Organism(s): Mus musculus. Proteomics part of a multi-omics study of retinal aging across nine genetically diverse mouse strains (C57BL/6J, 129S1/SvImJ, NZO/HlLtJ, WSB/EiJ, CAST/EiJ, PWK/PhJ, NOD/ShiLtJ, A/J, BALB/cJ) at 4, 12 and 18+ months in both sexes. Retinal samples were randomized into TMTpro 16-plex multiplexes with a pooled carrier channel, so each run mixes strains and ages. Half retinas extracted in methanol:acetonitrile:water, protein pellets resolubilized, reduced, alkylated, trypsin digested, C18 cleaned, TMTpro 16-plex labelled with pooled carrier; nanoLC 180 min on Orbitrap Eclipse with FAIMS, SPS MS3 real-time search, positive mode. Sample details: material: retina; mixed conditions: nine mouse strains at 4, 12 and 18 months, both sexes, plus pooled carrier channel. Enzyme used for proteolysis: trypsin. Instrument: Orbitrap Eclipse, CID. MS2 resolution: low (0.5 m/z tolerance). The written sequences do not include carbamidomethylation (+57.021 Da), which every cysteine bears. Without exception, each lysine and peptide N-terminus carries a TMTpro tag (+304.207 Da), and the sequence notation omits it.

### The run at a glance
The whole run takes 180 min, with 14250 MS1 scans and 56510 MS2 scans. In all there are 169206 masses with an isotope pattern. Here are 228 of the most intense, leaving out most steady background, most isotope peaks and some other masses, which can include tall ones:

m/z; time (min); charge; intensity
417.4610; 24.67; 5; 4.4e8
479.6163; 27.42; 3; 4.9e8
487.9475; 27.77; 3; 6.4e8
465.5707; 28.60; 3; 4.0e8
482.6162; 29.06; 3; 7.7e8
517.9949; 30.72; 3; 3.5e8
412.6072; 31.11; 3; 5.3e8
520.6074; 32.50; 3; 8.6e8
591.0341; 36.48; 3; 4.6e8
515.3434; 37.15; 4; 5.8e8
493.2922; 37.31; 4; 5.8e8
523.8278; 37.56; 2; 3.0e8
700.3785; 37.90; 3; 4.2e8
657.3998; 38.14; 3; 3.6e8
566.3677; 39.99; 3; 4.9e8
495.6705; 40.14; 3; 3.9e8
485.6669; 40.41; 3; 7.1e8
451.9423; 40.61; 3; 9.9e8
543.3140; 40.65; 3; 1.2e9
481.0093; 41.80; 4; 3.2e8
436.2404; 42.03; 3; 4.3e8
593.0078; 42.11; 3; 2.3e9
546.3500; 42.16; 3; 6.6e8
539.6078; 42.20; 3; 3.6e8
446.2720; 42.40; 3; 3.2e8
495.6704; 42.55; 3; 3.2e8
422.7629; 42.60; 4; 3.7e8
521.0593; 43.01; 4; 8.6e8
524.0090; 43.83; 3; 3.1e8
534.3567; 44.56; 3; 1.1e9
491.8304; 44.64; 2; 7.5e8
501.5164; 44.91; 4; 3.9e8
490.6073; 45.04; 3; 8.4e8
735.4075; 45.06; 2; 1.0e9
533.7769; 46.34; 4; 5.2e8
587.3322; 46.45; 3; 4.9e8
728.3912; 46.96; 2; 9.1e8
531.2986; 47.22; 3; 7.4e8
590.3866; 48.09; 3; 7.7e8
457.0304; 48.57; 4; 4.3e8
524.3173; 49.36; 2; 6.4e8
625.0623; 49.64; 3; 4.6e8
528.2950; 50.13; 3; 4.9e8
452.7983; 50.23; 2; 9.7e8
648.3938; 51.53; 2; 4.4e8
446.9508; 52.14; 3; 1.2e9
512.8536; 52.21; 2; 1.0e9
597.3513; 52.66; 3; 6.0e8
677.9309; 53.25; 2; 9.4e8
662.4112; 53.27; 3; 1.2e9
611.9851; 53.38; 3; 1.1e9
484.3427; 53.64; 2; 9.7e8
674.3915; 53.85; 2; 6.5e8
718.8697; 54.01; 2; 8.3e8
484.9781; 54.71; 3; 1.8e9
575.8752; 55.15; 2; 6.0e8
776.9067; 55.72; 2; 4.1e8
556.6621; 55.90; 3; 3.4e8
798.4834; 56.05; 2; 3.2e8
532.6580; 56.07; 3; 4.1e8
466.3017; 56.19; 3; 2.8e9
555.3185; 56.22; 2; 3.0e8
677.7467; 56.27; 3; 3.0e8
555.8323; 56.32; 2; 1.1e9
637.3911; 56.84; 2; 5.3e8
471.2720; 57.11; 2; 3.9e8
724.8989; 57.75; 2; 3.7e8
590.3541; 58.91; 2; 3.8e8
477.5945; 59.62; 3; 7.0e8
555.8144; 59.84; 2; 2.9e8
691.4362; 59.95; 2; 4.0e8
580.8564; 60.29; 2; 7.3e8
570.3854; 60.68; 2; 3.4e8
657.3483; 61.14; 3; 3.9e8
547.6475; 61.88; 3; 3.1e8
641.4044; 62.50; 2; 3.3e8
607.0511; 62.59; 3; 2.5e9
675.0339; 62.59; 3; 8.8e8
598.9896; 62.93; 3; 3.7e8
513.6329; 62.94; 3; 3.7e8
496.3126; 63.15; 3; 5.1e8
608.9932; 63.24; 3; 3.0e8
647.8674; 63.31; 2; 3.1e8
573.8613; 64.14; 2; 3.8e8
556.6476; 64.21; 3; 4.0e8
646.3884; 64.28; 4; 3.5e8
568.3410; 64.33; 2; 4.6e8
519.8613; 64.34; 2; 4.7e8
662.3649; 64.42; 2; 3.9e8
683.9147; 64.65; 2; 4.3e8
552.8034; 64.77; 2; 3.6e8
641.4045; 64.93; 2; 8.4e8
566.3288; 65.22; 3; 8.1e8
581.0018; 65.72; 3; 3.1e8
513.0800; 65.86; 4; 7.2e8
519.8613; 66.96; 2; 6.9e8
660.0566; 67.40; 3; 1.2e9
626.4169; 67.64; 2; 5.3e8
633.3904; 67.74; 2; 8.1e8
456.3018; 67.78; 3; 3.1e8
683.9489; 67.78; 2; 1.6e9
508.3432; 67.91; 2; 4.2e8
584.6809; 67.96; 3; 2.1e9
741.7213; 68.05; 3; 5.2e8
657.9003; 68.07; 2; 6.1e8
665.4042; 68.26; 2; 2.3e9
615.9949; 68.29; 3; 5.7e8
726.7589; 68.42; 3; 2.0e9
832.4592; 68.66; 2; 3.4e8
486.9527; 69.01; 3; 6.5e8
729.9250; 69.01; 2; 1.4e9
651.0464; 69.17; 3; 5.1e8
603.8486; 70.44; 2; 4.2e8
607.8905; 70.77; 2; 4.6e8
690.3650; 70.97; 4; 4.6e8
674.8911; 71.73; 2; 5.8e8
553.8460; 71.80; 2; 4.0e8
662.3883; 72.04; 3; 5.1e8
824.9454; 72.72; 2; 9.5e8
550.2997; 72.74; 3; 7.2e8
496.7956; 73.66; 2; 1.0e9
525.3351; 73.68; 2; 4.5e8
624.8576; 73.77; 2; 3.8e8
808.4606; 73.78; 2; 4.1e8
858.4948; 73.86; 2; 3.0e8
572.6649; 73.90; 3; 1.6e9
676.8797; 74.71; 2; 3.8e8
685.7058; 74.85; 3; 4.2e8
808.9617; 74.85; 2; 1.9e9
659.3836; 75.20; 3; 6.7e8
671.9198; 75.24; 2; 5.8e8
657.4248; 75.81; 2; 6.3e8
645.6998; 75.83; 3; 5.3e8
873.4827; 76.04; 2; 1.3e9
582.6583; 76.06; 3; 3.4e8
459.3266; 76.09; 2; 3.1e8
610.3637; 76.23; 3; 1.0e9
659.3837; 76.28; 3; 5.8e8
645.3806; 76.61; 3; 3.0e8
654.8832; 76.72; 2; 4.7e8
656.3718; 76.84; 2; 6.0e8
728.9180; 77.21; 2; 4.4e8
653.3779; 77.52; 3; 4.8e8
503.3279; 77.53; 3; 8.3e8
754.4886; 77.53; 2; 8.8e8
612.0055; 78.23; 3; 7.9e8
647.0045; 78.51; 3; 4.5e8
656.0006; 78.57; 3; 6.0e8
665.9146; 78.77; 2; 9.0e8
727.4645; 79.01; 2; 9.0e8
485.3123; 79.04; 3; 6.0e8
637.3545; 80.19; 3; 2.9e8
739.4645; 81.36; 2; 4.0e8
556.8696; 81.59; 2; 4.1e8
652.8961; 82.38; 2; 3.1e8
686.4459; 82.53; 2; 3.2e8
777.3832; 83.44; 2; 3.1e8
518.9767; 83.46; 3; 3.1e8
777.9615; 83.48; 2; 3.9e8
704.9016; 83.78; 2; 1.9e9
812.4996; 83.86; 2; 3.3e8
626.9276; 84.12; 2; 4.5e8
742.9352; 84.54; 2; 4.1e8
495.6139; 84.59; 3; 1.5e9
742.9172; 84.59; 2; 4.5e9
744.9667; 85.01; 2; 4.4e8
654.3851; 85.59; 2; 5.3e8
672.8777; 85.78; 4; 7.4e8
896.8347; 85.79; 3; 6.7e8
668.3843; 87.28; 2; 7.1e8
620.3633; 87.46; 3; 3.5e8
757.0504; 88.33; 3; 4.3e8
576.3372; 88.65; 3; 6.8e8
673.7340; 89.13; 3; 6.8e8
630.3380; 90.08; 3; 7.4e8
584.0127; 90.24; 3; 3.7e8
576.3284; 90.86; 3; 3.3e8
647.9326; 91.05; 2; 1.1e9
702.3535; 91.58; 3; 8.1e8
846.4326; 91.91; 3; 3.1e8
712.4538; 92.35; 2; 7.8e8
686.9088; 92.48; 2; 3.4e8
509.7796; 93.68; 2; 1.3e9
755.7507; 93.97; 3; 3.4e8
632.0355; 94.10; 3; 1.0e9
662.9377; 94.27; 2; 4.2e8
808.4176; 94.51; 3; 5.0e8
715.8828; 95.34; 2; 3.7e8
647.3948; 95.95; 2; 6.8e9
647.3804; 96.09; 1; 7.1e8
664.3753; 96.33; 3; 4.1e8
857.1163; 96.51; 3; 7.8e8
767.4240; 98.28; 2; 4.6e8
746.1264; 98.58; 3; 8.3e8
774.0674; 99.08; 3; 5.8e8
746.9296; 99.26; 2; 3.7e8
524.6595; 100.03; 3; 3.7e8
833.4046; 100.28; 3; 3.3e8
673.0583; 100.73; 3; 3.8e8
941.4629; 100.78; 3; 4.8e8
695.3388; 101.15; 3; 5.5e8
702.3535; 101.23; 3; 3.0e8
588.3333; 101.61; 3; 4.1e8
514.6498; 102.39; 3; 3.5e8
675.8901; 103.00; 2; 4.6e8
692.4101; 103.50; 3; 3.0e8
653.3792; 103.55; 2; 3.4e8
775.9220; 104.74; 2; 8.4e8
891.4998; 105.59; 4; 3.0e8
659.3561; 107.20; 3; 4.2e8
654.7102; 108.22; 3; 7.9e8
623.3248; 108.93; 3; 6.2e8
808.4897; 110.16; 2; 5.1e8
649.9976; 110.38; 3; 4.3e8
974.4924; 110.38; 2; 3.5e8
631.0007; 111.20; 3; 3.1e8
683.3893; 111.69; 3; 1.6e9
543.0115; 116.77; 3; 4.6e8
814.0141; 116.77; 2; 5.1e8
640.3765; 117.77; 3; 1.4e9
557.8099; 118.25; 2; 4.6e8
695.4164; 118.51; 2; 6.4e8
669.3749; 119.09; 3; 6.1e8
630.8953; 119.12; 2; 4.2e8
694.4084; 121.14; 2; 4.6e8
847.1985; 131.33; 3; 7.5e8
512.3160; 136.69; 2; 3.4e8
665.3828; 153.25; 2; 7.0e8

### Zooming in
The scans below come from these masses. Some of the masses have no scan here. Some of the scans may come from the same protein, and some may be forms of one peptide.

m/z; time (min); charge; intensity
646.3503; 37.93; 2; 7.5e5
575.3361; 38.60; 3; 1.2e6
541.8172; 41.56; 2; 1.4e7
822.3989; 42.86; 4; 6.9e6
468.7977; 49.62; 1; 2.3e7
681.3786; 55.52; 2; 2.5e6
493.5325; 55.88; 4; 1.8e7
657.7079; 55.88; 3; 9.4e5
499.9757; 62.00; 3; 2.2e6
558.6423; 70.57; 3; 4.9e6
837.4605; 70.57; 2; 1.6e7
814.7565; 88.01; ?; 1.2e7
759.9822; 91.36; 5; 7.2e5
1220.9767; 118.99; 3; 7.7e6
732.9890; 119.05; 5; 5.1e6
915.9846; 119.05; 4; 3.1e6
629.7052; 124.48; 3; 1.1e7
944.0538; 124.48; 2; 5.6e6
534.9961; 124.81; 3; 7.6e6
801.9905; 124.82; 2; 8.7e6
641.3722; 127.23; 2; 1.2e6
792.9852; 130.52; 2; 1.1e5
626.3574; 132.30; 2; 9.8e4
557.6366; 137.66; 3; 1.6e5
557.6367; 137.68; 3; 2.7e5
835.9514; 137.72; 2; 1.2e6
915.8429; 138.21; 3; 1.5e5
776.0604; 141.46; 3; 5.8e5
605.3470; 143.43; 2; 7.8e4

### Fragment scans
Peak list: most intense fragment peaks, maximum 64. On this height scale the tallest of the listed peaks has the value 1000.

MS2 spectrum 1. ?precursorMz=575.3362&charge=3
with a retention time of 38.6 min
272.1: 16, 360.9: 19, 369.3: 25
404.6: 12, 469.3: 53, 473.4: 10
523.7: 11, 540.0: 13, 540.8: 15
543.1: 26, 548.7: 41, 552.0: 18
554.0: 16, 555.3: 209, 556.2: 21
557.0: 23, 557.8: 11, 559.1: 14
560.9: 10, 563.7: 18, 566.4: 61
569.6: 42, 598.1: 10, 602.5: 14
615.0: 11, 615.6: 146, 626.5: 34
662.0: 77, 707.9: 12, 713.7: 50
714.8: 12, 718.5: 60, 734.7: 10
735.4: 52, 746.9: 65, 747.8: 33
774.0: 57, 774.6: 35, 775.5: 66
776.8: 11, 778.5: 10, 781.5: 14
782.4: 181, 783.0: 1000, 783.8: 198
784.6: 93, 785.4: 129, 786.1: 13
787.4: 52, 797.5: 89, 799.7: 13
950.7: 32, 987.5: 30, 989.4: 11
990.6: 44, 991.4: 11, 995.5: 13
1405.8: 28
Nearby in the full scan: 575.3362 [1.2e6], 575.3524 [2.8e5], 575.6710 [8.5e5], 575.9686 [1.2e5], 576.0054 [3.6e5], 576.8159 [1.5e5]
Proposed peptides: {"KAEGDAAALNR": "high"}
From: Tropomyosin alpha-4 chain (Tpm4, Q6IRU2)
Peak annotations:
b1(2+): 369.3
b3(2+): 469.3
b5(2+): 555.3
p-18(3+): 569.6
y6: 615.6
b7(2+): 626.5
b8(2+): 662.0
b9(2+): 718.5
b10(2+): 775.5
y8: 787.4
y10: 987.5

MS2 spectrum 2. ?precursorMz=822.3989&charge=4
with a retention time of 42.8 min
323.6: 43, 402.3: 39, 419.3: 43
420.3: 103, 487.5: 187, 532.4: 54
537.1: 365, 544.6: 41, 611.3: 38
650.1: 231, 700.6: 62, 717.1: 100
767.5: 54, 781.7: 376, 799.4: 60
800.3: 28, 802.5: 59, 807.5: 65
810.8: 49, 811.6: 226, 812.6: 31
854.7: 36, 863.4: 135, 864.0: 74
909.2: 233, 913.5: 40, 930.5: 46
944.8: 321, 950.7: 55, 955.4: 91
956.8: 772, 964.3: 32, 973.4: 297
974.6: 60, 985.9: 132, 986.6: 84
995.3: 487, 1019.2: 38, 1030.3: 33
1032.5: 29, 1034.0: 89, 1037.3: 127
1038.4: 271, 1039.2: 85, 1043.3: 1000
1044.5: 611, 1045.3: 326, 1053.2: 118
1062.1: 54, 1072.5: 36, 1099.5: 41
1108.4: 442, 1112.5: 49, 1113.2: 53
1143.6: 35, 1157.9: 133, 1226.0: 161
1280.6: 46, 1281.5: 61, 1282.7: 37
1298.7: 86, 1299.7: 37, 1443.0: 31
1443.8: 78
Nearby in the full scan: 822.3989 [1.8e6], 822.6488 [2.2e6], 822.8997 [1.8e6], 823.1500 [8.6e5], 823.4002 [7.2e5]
Proposed peptides: {"DSSSRPETGPNESPAATPEVPTEEDARR": "high"}
From: Retinol-binding protein 3 (Rbp3, P49194)
Peak annotations:
y3: 402.3
b5(2+): 419.3
b1: 420.3
y8(2+): 487.5
b7(2+): 532.4
y9(2+): 537.1
b9(2+): 611.3
y11(2+): 650.1
b11(2+): 717.1
b12(2+): 781.7
y16(2+): 863.4
b15(2+): 909.2
b16(2+): 944.8
y8-18: 955.4
y27(3+): 956.8
y8: 973.4
y8 13C: 974.6
b17-18(2+): 985.9
b17(2+): 995.3
b27(3+): 1038.4
b18(2+): 1043.3
y20-18(2+): 1053.2
y20(2+): 1062.1
y9: 1072.5
b19(2+): 1108.4
y21(2+): 1112.5
b20(2+): 1157.9
y23(2+): 1226.0
y11-18: 1280.6
y11-17: 1281.5
y11-17 13C: 1282.7
y11: 1298.7
y11 13C: 1299.7

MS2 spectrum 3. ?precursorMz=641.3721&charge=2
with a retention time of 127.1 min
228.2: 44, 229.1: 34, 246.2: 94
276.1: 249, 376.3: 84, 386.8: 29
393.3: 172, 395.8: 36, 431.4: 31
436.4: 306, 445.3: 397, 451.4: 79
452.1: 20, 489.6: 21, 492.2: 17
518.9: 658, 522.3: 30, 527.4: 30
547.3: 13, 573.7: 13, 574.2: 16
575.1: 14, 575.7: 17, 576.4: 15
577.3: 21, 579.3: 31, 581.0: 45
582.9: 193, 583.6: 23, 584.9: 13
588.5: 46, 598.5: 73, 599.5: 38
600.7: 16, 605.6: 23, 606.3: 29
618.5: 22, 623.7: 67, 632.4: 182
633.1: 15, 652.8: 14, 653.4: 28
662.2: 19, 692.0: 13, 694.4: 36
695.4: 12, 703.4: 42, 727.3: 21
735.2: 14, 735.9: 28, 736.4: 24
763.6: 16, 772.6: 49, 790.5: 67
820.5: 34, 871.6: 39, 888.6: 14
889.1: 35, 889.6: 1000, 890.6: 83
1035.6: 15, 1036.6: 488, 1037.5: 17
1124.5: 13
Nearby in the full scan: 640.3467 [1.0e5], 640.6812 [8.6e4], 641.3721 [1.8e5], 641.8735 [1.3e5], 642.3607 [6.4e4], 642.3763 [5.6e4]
Proposed peptides: {"ALVDSVFQV": "high"}
From: Retinol-binding protein 3 (Rbp3, P49194)
Peak annotations:
y2-18: 228.2
y2: 246.2
b1: 376.3
y3: 393.3
y5: 579.3
b3: 588.5
p-18(2+): 632.4
y6: 694.4
y6 13C: 695.4
b4: 703.4
b5-18: 772.6
b5: 790.5
b6-18: 871.6
b6: 889.6
b6 13C: 890.6
b7: 1036.6
b7 13C: 1037.5

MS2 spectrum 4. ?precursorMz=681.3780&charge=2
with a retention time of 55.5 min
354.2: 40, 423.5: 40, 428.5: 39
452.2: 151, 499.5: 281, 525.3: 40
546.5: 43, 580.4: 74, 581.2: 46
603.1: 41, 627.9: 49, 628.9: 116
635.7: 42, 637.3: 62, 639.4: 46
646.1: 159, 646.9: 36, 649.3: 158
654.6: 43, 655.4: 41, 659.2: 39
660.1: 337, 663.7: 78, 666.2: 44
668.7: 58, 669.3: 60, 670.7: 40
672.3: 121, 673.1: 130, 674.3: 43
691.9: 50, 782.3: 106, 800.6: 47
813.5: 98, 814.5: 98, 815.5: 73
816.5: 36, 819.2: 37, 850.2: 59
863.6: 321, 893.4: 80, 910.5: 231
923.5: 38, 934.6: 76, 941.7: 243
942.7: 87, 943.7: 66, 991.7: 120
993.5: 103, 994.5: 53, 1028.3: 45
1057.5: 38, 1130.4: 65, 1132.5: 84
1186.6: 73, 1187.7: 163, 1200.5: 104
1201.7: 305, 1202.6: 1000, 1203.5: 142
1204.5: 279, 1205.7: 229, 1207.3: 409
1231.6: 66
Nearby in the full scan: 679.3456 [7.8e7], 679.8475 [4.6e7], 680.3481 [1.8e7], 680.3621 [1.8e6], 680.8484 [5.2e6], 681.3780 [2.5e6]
Proposed peptides: {"FQGPEAGPVR": "high"}
From: Retinol-binding protein 3 (Rbp3, P49194)
Peak annotations:
y4: 428.5
b1: 452.2
y5: 499.5
b2: 580.4
b3: 637.3
p-18(2+): 672.3
y8: 782.3
b5: 863.6
y9: 910.5
b6: 934.6
b7: 991.7
b9: 1187.7

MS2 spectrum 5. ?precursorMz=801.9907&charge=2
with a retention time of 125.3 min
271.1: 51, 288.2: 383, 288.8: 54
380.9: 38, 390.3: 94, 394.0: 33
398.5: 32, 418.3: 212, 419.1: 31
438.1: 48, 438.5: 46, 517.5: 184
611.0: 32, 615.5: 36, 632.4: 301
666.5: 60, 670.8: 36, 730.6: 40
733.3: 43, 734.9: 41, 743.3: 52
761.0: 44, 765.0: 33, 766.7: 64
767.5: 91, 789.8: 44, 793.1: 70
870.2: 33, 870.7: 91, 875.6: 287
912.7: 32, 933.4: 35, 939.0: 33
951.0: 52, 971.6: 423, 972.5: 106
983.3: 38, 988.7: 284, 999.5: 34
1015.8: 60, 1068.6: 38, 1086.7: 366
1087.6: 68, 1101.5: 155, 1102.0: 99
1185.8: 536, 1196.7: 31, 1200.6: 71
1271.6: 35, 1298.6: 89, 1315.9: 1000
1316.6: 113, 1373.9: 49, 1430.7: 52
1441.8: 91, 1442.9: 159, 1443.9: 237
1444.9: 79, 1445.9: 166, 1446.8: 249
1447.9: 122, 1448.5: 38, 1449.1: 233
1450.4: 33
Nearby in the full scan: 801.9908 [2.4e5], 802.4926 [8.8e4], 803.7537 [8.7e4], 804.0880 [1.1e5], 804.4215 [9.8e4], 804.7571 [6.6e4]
Proposed peptides: {"LVDTAALIVDLR": "high"}
From: Retinol-binding protein 3 (Rbp3, P49194)
Peak annotations:
y2: 288.2
a1: 390.3
b1: 418.3
b1 13C: 419.1
b2: 517.5
y5: 615.5
b3: 632.4
b4: 733.3
p-18(2+): 793.1
y8: 870.7
b6: 875.6
y9: 971.6
y9 13C: 972.5
b7: 988.7
y10-18: 1068.6
y10: 1086.7
y10 13C: 1087.6
b8: 1101.5
y11: 1185.8
b10: 1315.9

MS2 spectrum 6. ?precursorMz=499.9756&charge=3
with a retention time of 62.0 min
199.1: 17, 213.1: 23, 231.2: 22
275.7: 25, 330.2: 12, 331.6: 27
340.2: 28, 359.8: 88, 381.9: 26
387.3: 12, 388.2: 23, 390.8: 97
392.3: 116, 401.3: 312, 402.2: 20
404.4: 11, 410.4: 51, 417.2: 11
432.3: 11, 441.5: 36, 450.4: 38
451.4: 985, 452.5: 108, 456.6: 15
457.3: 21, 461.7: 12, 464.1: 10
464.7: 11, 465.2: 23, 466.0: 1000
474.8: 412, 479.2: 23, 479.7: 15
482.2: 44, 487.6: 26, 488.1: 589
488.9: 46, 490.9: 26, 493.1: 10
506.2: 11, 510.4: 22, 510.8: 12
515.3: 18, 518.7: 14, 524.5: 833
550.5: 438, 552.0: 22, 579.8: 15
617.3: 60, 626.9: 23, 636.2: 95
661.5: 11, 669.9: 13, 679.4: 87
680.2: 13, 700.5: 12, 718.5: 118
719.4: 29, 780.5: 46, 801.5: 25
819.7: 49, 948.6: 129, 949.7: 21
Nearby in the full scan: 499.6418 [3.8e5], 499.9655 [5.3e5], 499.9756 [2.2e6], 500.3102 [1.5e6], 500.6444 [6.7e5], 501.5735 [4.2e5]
Proposed peptides: {"VNVTTEVK": "high"}
From: Elongation factor 1-alpha 1 (Eef1a1, P10126)
Peak annotations:
y2(2+): 275.7
y3(2+): 340.2
b4(2+): 359.8
y4(2+): 390.8
b5-18(2+): 401.3
b5(2+): 410.4
y5(2+): 441.5
y1: 451.4
y1 13C: 452.5
b6-18(2+): 466.0
b6(2+): 474.8
y6(2+): 490.9
b7(2+): 524.5
y2: 550.5
b3: 617.3
y3: 679.4
y3 13C: 680.2
b4: 718.5
b4 13C: 719.4
y4: 780.5
b5: 819.7
b6: 948.6
b6 13C: 949.7

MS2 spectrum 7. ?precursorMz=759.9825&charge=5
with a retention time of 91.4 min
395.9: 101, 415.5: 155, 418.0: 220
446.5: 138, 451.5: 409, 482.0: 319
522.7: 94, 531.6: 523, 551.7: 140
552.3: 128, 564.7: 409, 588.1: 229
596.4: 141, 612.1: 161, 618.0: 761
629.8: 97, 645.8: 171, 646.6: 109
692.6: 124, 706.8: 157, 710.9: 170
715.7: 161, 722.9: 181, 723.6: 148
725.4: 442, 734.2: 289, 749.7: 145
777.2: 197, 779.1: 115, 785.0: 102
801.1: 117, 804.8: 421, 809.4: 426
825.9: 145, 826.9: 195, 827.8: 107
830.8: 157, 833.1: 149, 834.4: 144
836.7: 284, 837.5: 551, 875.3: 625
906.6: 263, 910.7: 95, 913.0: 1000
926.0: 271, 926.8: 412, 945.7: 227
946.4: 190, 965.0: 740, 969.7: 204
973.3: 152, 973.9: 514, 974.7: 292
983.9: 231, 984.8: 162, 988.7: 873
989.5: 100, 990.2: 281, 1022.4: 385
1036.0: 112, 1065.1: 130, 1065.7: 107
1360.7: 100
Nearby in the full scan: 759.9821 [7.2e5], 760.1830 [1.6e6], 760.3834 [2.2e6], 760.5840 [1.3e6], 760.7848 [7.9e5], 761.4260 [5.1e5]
Proposed peptides: {"YQHTGAVLDCAFYDPTHAWSGGLDHQLK": "high"}
From: Mitotic checkpoint protein BUB3 (Bub3, Q9WVA3)
Peak annotations:
y4(2+): 415.5
b4(2+): 418.0
b5(2+): 446.5
y1: 451.5
b6(2+): 482.0
b7(2+): 531.6
b8(2+): 588.1
b2: 596.4
y14(3+): 618.0
y9(2+): 629.8
y3: 692.6
y10(2+): 722.9
b10(2+): 725.4
b18(3+): 785.0
b4: 834.4
y19(3+): 836.7
y14(2+): 926.0
b14(2+): 973.9
y15(2+) or b24-18(3+): 983.9
b15(2+): 1022.4
y16(2+): 1065.1

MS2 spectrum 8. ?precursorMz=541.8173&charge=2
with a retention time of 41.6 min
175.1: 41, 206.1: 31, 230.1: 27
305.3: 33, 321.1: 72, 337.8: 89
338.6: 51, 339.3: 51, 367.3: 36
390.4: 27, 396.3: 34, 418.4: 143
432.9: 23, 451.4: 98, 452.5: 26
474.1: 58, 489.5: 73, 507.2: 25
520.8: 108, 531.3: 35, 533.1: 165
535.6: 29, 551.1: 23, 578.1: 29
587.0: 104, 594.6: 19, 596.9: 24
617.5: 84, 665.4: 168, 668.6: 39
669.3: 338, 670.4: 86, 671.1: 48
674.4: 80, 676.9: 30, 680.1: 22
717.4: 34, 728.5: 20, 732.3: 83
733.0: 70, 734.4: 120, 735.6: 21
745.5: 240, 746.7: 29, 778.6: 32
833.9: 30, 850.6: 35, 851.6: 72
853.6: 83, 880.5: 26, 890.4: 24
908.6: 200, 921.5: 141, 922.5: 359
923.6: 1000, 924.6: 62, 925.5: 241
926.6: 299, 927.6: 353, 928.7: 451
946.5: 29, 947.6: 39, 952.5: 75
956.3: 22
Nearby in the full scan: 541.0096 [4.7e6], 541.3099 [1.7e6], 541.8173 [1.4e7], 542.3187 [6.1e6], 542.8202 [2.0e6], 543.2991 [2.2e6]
Proposed peptides: {"LAQGAYR": "high"}
From: Retinol-binding protein 3 (Rbp3, P49194)
Peak annotations:
y1: 175.1
y2-17: 321.1
a1: 390.4
b1: 418.4
b2: 489.5
p-18(2+): 533.1
b3: 617.5
y6: 665.4
b4: 674.4
b5-17: 728.5
b5: 745.5
b6: 908.6

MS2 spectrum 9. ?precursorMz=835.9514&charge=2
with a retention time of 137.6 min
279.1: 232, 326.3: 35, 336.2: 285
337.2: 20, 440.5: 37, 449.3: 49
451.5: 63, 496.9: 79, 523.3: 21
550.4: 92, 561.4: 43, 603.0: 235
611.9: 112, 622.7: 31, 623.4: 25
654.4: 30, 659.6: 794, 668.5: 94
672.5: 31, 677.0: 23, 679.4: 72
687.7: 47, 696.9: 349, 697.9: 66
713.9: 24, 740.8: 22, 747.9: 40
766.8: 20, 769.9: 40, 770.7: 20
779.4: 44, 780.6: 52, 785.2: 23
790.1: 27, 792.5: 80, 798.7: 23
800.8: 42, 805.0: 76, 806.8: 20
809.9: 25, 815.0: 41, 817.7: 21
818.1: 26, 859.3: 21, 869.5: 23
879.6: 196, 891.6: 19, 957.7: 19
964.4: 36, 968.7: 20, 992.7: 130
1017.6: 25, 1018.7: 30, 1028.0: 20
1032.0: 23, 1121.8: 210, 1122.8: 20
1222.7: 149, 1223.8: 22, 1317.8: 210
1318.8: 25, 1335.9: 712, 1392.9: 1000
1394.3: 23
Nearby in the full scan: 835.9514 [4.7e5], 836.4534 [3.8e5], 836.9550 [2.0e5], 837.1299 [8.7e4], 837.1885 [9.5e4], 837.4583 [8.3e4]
Proposed peptides: {"FADAAVLETLGPY": "high"}
From: Retinol-binding protein 3 (Rbp3, P49194)
Peak annotations:
y2: 279.1
y3: 336.2
y4: 449.3
y5: 550.4
y6: 679.4
b5: 780.6
y7: 792.5
b6: 879.6
y8: 891.6
b7: 992.7
b8: 1121.8
b8 13C: 1122.8
b9: 1222.7
b9 13C: 1223.8
b10-18: 1317.8
b10-18 13C: 1318.8
b10: 1335.9
b11: 1392.9

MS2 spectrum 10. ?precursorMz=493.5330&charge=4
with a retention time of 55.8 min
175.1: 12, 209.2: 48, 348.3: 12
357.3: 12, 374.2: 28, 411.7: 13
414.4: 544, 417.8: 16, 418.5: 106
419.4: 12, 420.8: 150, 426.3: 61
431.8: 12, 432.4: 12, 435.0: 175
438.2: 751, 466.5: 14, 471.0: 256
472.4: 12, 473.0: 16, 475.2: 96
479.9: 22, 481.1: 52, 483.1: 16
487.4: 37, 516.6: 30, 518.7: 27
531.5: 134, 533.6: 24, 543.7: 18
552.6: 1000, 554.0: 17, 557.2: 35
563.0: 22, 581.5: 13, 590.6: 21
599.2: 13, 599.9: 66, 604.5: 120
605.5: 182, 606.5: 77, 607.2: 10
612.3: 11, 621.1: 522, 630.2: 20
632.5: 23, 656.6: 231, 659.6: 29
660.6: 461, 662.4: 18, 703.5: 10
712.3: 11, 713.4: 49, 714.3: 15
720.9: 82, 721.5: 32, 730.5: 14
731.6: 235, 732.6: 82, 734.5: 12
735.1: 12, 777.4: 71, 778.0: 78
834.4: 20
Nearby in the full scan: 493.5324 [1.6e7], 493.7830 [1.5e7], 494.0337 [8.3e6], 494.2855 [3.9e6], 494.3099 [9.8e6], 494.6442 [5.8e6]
Proposed peptides: {"LLEAHYARPEIAQR": "high"}
From: Retinol-binding protein 3 (Rbp3, P49194)
Peak annotations:
y3: 374.2
y10(3+): 414.4
b1: 418.5
b1 13C: 419.4
b5(2+): 435.0
y11(3+): 438.2
y8(2+): 471.0
y4: 487.4
b6(2+): 516.6
b2: 531.5
y9(2+): 552.6
y10(2+): 621.1
b8(2+): 630.2
a3: 632.5
y11(2+): 656.6
b3: 660.6
y6: 713.4
y6 13C: 714.3
y12(2+): 720.9
b4: 731.6
b4 13C: 732.6

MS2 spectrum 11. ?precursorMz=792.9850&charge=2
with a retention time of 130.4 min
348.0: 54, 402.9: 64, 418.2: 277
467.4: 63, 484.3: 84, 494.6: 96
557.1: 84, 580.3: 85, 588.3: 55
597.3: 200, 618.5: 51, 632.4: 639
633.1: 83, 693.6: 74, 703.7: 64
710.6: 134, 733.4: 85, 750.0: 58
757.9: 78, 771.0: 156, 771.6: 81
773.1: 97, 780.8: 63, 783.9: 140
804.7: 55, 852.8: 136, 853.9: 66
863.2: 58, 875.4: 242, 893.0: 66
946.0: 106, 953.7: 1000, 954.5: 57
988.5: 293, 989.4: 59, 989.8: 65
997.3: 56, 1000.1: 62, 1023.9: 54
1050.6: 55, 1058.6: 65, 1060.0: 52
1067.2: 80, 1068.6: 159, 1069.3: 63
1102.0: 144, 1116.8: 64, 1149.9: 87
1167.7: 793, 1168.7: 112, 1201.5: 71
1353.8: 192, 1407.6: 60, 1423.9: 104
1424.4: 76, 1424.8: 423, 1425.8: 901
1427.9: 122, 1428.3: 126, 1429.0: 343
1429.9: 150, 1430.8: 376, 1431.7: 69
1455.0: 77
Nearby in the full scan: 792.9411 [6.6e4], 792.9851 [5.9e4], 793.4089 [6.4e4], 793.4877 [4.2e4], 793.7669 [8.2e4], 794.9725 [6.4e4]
Compared with scan 5, the neutral mass is about 18.01 Da lighter. Recurring here: scan 5's b1, b3, b4, b6 and b7. Shifted by that mass: scan 5's y5 to 597.3, y8 to 852.8, y9 to 953.7, y10 to 1068.6, y11 to 1167.7.
Proposed peptides: {"LVDTAALIVD[Dehydrated]LR": "medium"}
From: Retinol-binding protein 3 (Rbp3, P49194), if the peptide is right
Peak annotations:
b1: 418.2
y4-17: 467.4
y4: 484.3
y5-17: 580.3
y5: 597.3
b3: 632.4
y6: 710.6
b4: 733.4
p-18(2+): 783.9
b5: 804.7
y8: 852.8
y8 13C: 853.9
b6: 875.4
y9: 953.7
y9 13C: 954.5
b7: 988.5
b7 13C: 989.4
y10-18: 1050.6
y10: 1068.6
y11: 1167.7
y11 13C: 1168.7

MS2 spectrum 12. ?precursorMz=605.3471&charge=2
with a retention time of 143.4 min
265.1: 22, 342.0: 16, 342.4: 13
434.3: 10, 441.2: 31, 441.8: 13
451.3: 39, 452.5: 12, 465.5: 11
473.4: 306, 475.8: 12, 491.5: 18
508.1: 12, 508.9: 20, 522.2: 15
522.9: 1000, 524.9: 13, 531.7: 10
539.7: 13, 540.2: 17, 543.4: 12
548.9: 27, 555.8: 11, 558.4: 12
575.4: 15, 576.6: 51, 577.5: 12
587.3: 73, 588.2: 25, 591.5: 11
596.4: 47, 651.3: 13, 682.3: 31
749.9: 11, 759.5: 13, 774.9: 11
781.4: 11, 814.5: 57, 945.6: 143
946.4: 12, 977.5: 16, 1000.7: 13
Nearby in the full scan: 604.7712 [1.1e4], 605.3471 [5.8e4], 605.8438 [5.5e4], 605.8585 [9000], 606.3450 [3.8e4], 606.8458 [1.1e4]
Proposed peptides: {"EGLPLMVF": "high"}
From: Acetyl-CoA carboxylase 1 (Acaca, Q5SWU9)
Peak annotations:
y2: 265.1
b2-18: 473.4
a3: 576.6
b3-17: 587.3
b3-17 13C: 588.2
p-18(2+): 596.4
b5: 814.5
b6: 945.6
b6 13C: 946.4

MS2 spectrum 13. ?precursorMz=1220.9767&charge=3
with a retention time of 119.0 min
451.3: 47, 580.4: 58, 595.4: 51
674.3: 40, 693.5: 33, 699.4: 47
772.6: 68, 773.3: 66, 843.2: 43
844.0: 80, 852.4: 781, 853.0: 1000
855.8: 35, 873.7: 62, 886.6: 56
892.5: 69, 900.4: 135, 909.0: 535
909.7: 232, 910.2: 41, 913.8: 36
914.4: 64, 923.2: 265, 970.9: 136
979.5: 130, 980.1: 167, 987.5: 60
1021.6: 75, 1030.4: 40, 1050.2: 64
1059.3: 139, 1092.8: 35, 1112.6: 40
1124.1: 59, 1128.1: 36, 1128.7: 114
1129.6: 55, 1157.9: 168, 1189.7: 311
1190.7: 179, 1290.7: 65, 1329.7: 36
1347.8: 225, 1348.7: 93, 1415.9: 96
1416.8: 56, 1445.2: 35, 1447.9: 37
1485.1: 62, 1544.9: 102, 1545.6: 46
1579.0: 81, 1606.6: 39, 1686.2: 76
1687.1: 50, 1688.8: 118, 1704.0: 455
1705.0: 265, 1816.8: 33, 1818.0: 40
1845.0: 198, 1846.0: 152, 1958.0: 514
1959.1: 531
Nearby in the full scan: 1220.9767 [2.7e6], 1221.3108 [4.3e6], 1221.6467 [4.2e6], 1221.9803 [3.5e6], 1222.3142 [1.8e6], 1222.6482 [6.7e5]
Proposed peptides: {"SLGPLGGGGQTWEGSGVLPCVGTPAEQALEK": "high"}
From: Retinol-binding protein 3 (Rbp3, P49194)
Peak annotations:
y1: 451.3
y2: 580.4
y8(2+): 595.4
y10(2+): 674.3
y3: 693.5
b5: 772.6
y13(2+): 852.4
b16(2+): 873.7
b7: 886.6
y5: 892.5
y14(2+): 909.0
b17(2+): 923.2
b18-18(2+): 970.9
b18(2+): 979.5
y6: 1021.6
y18-18(2+): 1050.2
y18(2+): 1059.3
y7: 1092.8
b10: 1128.7
b10 13C: 1129.6
b21(2+): 1157.9
y8: 1189.7
y8 13C: 1190.7
y9: 1290.7
y10-18: 1329.7
y10: 1347.8
y10 13C: 1348.7
b12: 1415.9
y26(2+): 1445.2
b28(2+): 1485.1
b13: 1544.9
y29(2+): 1579.0
y13: 1704.0
y13 13C: 1705.0
b17: 1845.0
b17 13C: 1846.0
b18: 1958.0
b18 13C: 1959.1

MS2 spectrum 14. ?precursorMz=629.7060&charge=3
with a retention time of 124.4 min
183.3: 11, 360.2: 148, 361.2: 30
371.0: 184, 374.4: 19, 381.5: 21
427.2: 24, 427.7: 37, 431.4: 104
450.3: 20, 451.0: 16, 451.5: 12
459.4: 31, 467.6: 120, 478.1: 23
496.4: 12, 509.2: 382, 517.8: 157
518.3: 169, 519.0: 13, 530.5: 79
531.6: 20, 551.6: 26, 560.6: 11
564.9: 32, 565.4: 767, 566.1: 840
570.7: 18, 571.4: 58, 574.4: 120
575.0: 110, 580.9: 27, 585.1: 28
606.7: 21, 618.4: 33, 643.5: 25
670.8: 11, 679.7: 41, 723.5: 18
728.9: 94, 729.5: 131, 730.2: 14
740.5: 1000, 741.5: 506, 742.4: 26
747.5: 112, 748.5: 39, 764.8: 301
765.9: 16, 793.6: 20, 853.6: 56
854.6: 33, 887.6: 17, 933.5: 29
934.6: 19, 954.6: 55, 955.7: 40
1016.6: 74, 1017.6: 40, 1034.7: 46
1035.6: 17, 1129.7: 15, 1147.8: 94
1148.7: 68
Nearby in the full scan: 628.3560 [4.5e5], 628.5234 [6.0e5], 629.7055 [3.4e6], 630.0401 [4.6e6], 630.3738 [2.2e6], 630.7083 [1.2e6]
Proposed peptides: {"VTEIWTLPLVAGQR": "high"}
From: Retinol-binding protein 3 (Rbp3, P49194)
Peak annotations:
y3: 360.2
y3 13C: 361.2
y7(2+): 371.0
y4: 431.4
b5(2+): 467.6
y9(2+): 478.1
b6(2+): 517.8
y5: 530.5
y5 13C: 531.6
b7-18(2+): 565.4
b7(2+): 574.4
y11-18(2+): 618.4
y6: 643.5
b9(2+): 679.7
b10(2+): 728.9
y7: 740.5
y7 13C: 741.5
b4: 747.5
b4 13C: 748.5
b11(2+): 764.8
y8: 853.6
y8 13C: 854.6
b5: 933.5
b5 13C: 934.6
y9: 954.6
y9 13C: 955.7
b6-18: 1016.6
b6-18 13C: 1017.6
b6: 1034.7
b6 13C: 1035.6
b7: 1147.8
b7 13C: 1148.7

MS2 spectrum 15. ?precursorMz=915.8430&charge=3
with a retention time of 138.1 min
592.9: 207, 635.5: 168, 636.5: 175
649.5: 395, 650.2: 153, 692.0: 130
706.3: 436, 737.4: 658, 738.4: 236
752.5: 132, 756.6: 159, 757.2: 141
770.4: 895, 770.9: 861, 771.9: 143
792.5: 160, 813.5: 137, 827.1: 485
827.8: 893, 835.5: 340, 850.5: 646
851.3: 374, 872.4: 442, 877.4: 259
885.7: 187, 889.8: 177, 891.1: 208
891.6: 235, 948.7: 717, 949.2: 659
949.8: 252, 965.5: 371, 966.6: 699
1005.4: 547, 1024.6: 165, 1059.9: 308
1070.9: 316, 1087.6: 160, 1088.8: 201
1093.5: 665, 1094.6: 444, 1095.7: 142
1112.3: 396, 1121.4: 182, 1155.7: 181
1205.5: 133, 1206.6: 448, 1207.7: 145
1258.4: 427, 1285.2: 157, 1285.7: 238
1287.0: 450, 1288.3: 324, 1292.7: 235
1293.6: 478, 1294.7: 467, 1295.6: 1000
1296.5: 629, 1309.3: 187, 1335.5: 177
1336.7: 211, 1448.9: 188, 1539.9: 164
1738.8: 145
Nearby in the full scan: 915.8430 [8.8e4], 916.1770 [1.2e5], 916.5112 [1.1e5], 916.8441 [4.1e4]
Proposed peptides: {"TLRDPSLPLLELQDIMTSVSGR": "high"}
From: Acetyl-CoA carboxylase 1 (Acaca, Q5SWU9)
Peak annotations:
b8(2+): 592.9
b9(2+): 649.5
b10(2+): 706.3
y7: 737.4
y7 13C: 738.4
b11(2+): 770.4
b12(2+): 827.1
y8: 850.5
b13(2+): 891.1
b14(2+): 948.7
y9: 965.5
b15(2+): 1005.4
b16(2+): 1070.9
b7: 1087.6
y10: 1093.5
y10 13C: 1094.6
b17(2+): 1121.4
b18-18(2+): 1155.7
y11: 1206.6
y11 13C: 1207.7
y12: 1335.5
y13: 1448.9
b11: 1539.9

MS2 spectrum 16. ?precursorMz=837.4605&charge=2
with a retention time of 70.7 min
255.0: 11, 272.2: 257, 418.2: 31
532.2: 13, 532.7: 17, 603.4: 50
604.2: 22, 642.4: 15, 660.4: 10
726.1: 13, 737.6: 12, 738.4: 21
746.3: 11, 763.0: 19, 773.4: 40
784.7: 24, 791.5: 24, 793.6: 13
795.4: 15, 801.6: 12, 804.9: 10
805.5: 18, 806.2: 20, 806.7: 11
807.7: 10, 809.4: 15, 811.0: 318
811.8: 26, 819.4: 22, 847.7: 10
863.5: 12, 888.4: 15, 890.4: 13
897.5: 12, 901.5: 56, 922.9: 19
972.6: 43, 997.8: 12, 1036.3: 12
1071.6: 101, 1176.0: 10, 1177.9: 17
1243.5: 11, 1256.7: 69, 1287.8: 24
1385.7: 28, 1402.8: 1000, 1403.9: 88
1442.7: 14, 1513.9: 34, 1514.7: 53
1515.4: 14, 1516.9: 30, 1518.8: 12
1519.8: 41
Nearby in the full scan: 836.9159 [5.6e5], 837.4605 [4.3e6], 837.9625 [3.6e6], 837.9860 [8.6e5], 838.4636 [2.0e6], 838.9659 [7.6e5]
Proposed peptides: {"LNAGLQAVSEDPR": "high"}
From: Retinol-binding protein 3 (Rbp3, P49194)
Peak annotations:
y2: 272.2
b1: 418.2
y7: 773.4
b7: 972.6
b8 or y10: 1071.6
y12: 1256.7
b10: 1287.8
b11-17: 1385.7
b11: 1402.8
b11 13C: 1403.9

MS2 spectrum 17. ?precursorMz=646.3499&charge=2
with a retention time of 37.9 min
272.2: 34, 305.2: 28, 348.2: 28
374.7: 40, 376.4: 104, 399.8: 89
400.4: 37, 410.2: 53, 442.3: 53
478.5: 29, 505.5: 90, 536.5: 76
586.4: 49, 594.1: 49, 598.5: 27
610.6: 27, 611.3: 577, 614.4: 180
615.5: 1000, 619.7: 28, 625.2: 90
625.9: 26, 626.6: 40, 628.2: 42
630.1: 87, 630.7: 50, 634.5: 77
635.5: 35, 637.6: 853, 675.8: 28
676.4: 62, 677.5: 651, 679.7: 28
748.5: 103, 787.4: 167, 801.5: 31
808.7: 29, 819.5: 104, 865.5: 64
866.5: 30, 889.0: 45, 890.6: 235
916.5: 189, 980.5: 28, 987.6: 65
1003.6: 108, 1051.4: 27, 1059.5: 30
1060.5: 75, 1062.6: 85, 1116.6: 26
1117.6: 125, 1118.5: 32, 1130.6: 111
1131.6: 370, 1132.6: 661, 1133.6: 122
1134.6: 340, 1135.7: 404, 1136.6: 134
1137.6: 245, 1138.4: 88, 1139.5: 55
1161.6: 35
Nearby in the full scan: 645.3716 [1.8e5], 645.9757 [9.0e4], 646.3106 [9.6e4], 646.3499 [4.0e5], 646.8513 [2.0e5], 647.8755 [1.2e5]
Proposed peptides: {"AEGDAAALNR": "high"}
From: Tropomyosin alpha-4 chain (Tpm4, Q6IRU2)
Peak annotations:
y2-17: 272.2
a1: 348.2
b1: 376.4
b2: 505.5
y6-17: 598.5
y6: 615.5
p-18(2+): 637.6
b4: 677.5
b5: 748.5
y8: 787.4
b6-18: 801.5
b6: 819.5
b7: 890.6
y9: 916.5
b8: 1003.6
b9: 1117.6
b9 13C: 1118.5

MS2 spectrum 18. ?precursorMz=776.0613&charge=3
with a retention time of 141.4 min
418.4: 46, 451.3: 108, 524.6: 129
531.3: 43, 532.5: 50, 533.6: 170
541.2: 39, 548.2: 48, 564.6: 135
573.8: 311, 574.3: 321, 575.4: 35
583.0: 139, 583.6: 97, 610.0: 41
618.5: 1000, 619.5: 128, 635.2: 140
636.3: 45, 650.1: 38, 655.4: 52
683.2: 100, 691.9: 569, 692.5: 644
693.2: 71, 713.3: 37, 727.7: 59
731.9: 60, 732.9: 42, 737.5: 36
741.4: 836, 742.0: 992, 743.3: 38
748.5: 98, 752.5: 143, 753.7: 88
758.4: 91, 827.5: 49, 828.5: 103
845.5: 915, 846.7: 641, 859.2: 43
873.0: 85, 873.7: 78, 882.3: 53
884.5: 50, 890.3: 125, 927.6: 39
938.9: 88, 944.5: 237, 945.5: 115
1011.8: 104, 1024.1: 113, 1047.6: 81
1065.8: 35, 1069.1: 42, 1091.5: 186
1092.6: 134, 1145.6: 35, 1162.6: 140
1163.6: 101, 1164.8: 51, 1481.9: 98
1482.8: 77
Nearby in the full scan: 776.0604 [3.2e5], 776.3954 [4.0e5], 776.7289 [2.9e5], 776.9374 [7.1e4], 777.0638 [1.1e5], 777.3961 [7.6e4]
Proposed peptides: {"IGYNPDTVAFVPISGWNGD": "high"}
From: Elongation factor 1-alpha 1 (Eef1a1, P10126)
Peak annotations:
b1: 418.4
y5-17: 531.3
b7(2+): 533.6
y5: 548.2
b8(2+): 583.0
b9(2+): 618.5
y6: 635.2
y6 13C: 636.3
b10(2+): 691.9
b11(2+): 741.4
y7: 748.5
b4: 752.5
y8-18: 827.5
y8-17: 828.5
y8: 845.5
b14(2+): 890.3
y9-17: 927.6
y9: 944.5
y9 13C: 945.5
b16(2+): 1011.8
b7-18: 1047.6
y10: 1091.5
y10 13C: 1092.6
y11-17: 1145.6
y11: 1162.6
y11 13C: 1163.6
b11: 1481.9
b11 13C: 1482.8

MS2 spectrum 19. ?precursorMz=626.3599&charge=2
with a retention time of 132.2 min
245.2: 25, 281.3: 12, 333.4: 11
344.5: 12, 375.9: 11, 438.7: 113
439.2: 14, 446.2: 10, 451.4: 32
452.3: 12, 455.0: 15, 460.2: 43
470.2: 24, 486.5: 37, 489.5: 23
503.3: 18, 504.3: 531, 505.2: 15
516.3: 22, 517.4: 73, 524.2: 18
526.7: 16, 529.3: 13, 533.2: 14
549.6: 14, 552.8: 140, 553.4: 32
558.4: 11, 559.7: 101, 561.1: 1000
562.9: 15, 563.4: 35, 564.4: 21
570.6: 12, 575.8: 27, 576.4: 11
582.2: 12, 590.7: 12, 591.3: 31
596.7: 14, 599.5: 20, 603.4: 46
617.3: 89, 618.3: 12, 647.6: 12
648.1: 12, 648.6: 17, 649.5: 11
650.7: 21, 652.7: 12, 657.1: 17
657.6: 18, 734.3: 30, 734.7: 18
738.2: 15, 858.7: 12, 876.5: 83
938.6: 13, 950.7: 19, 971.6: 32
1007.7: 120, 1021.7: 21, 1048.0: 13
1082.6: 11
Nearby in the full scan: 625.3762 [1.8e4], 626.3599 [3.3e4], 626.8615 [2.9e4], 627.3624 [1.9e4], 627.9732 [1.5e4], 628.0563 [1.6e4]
Proposed peptides: {"AAGVCLMLL": "high"}
From: Importin subunit beta-1 (Kpnb1, P70168)
Peak annotations:
y2: 245.2
b3: 504.3
b3 13C: 505.2
b4: 603.4
p-18(2+): 617.3
y8 or b6: 876.5
b7: 1007.7

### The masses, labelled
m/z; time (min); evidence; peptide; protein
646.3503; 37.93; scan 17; AEGDAAALNR; Tpm4
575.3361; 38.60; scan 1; KAEGDAAALNR; Tpm4
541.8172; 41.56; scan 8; LAQGAYR; Rbp3
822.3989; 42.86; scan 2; DSSSRPETGPNESPAATPEVPTEEDARR; Rbp3
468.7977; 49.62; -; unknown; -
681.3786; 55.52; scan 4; FQGPEAGPVR; Rbp3
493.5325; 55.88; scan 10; LLEAHYARPEIAQR; Rbp3
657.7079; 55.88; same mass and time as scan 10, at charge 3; LLEAHYARPEIAQR; Rbp3
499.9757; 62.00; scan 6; VNVTTEVK; Eef1a1
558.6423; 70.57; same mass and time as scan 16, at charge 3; LNAGLQAVSEDPR; Rbp3
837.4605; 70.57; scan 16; LNAGLQAVSEDPR; Rbp3
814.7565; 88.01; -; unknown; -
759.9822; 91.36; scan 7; YQHTGAVLDCAFYDPTHAWSGGLDHQLK; Bub3
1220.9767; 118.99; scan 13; SLGPLGGGGQTWEGSGVLPCVGTPAEQALEK; Rbp3
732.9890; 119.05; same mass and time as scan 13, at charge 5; SLGPLGGGGQTWEGSGVLPCVGTPAEQALEK; Rbp3
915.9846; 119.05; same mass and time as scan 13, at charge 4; SLGPLGGGGQTWEGSGVLPCVGTPAEQALEK; Rbp3
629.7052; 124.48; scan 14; VTEIWTLPLVAGQR; Rbp3
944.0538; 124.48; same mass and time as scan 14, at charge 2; VTEIWTLPLVAGQR; Rbp3
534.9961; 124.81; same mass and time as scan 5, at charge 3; LVDTAALIVDLR; Rbp3
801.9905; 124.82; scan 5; LVDTAALIVDLR; Rbp3
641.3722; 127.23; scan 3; ALVDSVFQV; Rbp3
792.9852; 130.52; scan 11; LVDTAALIVD[Dehydrated]LR (uncertain); Rbp3, if the peptide is right
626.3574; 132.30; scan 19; AAGVCLMLL; Kpnb1
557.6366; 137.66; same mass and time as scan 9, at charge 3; FADAAVLETLGPY; Rbp3
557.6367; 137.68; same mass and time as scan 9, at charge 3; FADAAVLETLGPY; Rbp3
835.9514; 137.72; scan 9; FADAAVLETLGPY; Rbp3
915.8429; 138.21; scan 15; TLRDPSLPLLELQDIMTSVSGR; Acaca
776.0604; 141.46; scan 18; IGYNPDTVAFVPISGWNGD; Eef1a1
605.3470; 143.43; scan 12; EGLPLMVF; Acaca

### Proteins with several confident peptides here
- Scans 1 and 17: 2 peptides of Tropomyosin alpha-4 chain (Tpm4, Q6IRU2). These scans cover residues 44-54 of its 248 residues.
- Scans 2, 3, 4, 5, 8, 9, 10, 13, 14 and 16: 10 peptides of Retinol-binding protein 3 (Rbp3, P49194). These scans cover residues 285-315, 372-384, 394-430, 445-457, 494-503, 644-657, 666-672, 770-781 and 818-831 of its 1234 residues. Scan 11 may belong here too.
- Scans 6 and 18: 2 peptides of Elongation factor 1-alpha 1 (Eef1a1, P10126). These scans cover residues 181-199 and 283-290 of its 462 residues.
- Scans 12 and 15: 2 peptides of Acetyl-CoA carboxylase 1 (Acaca, Q5SWU9). These scans cover residues 887-908 and 2035-2042 of its 2345 residues.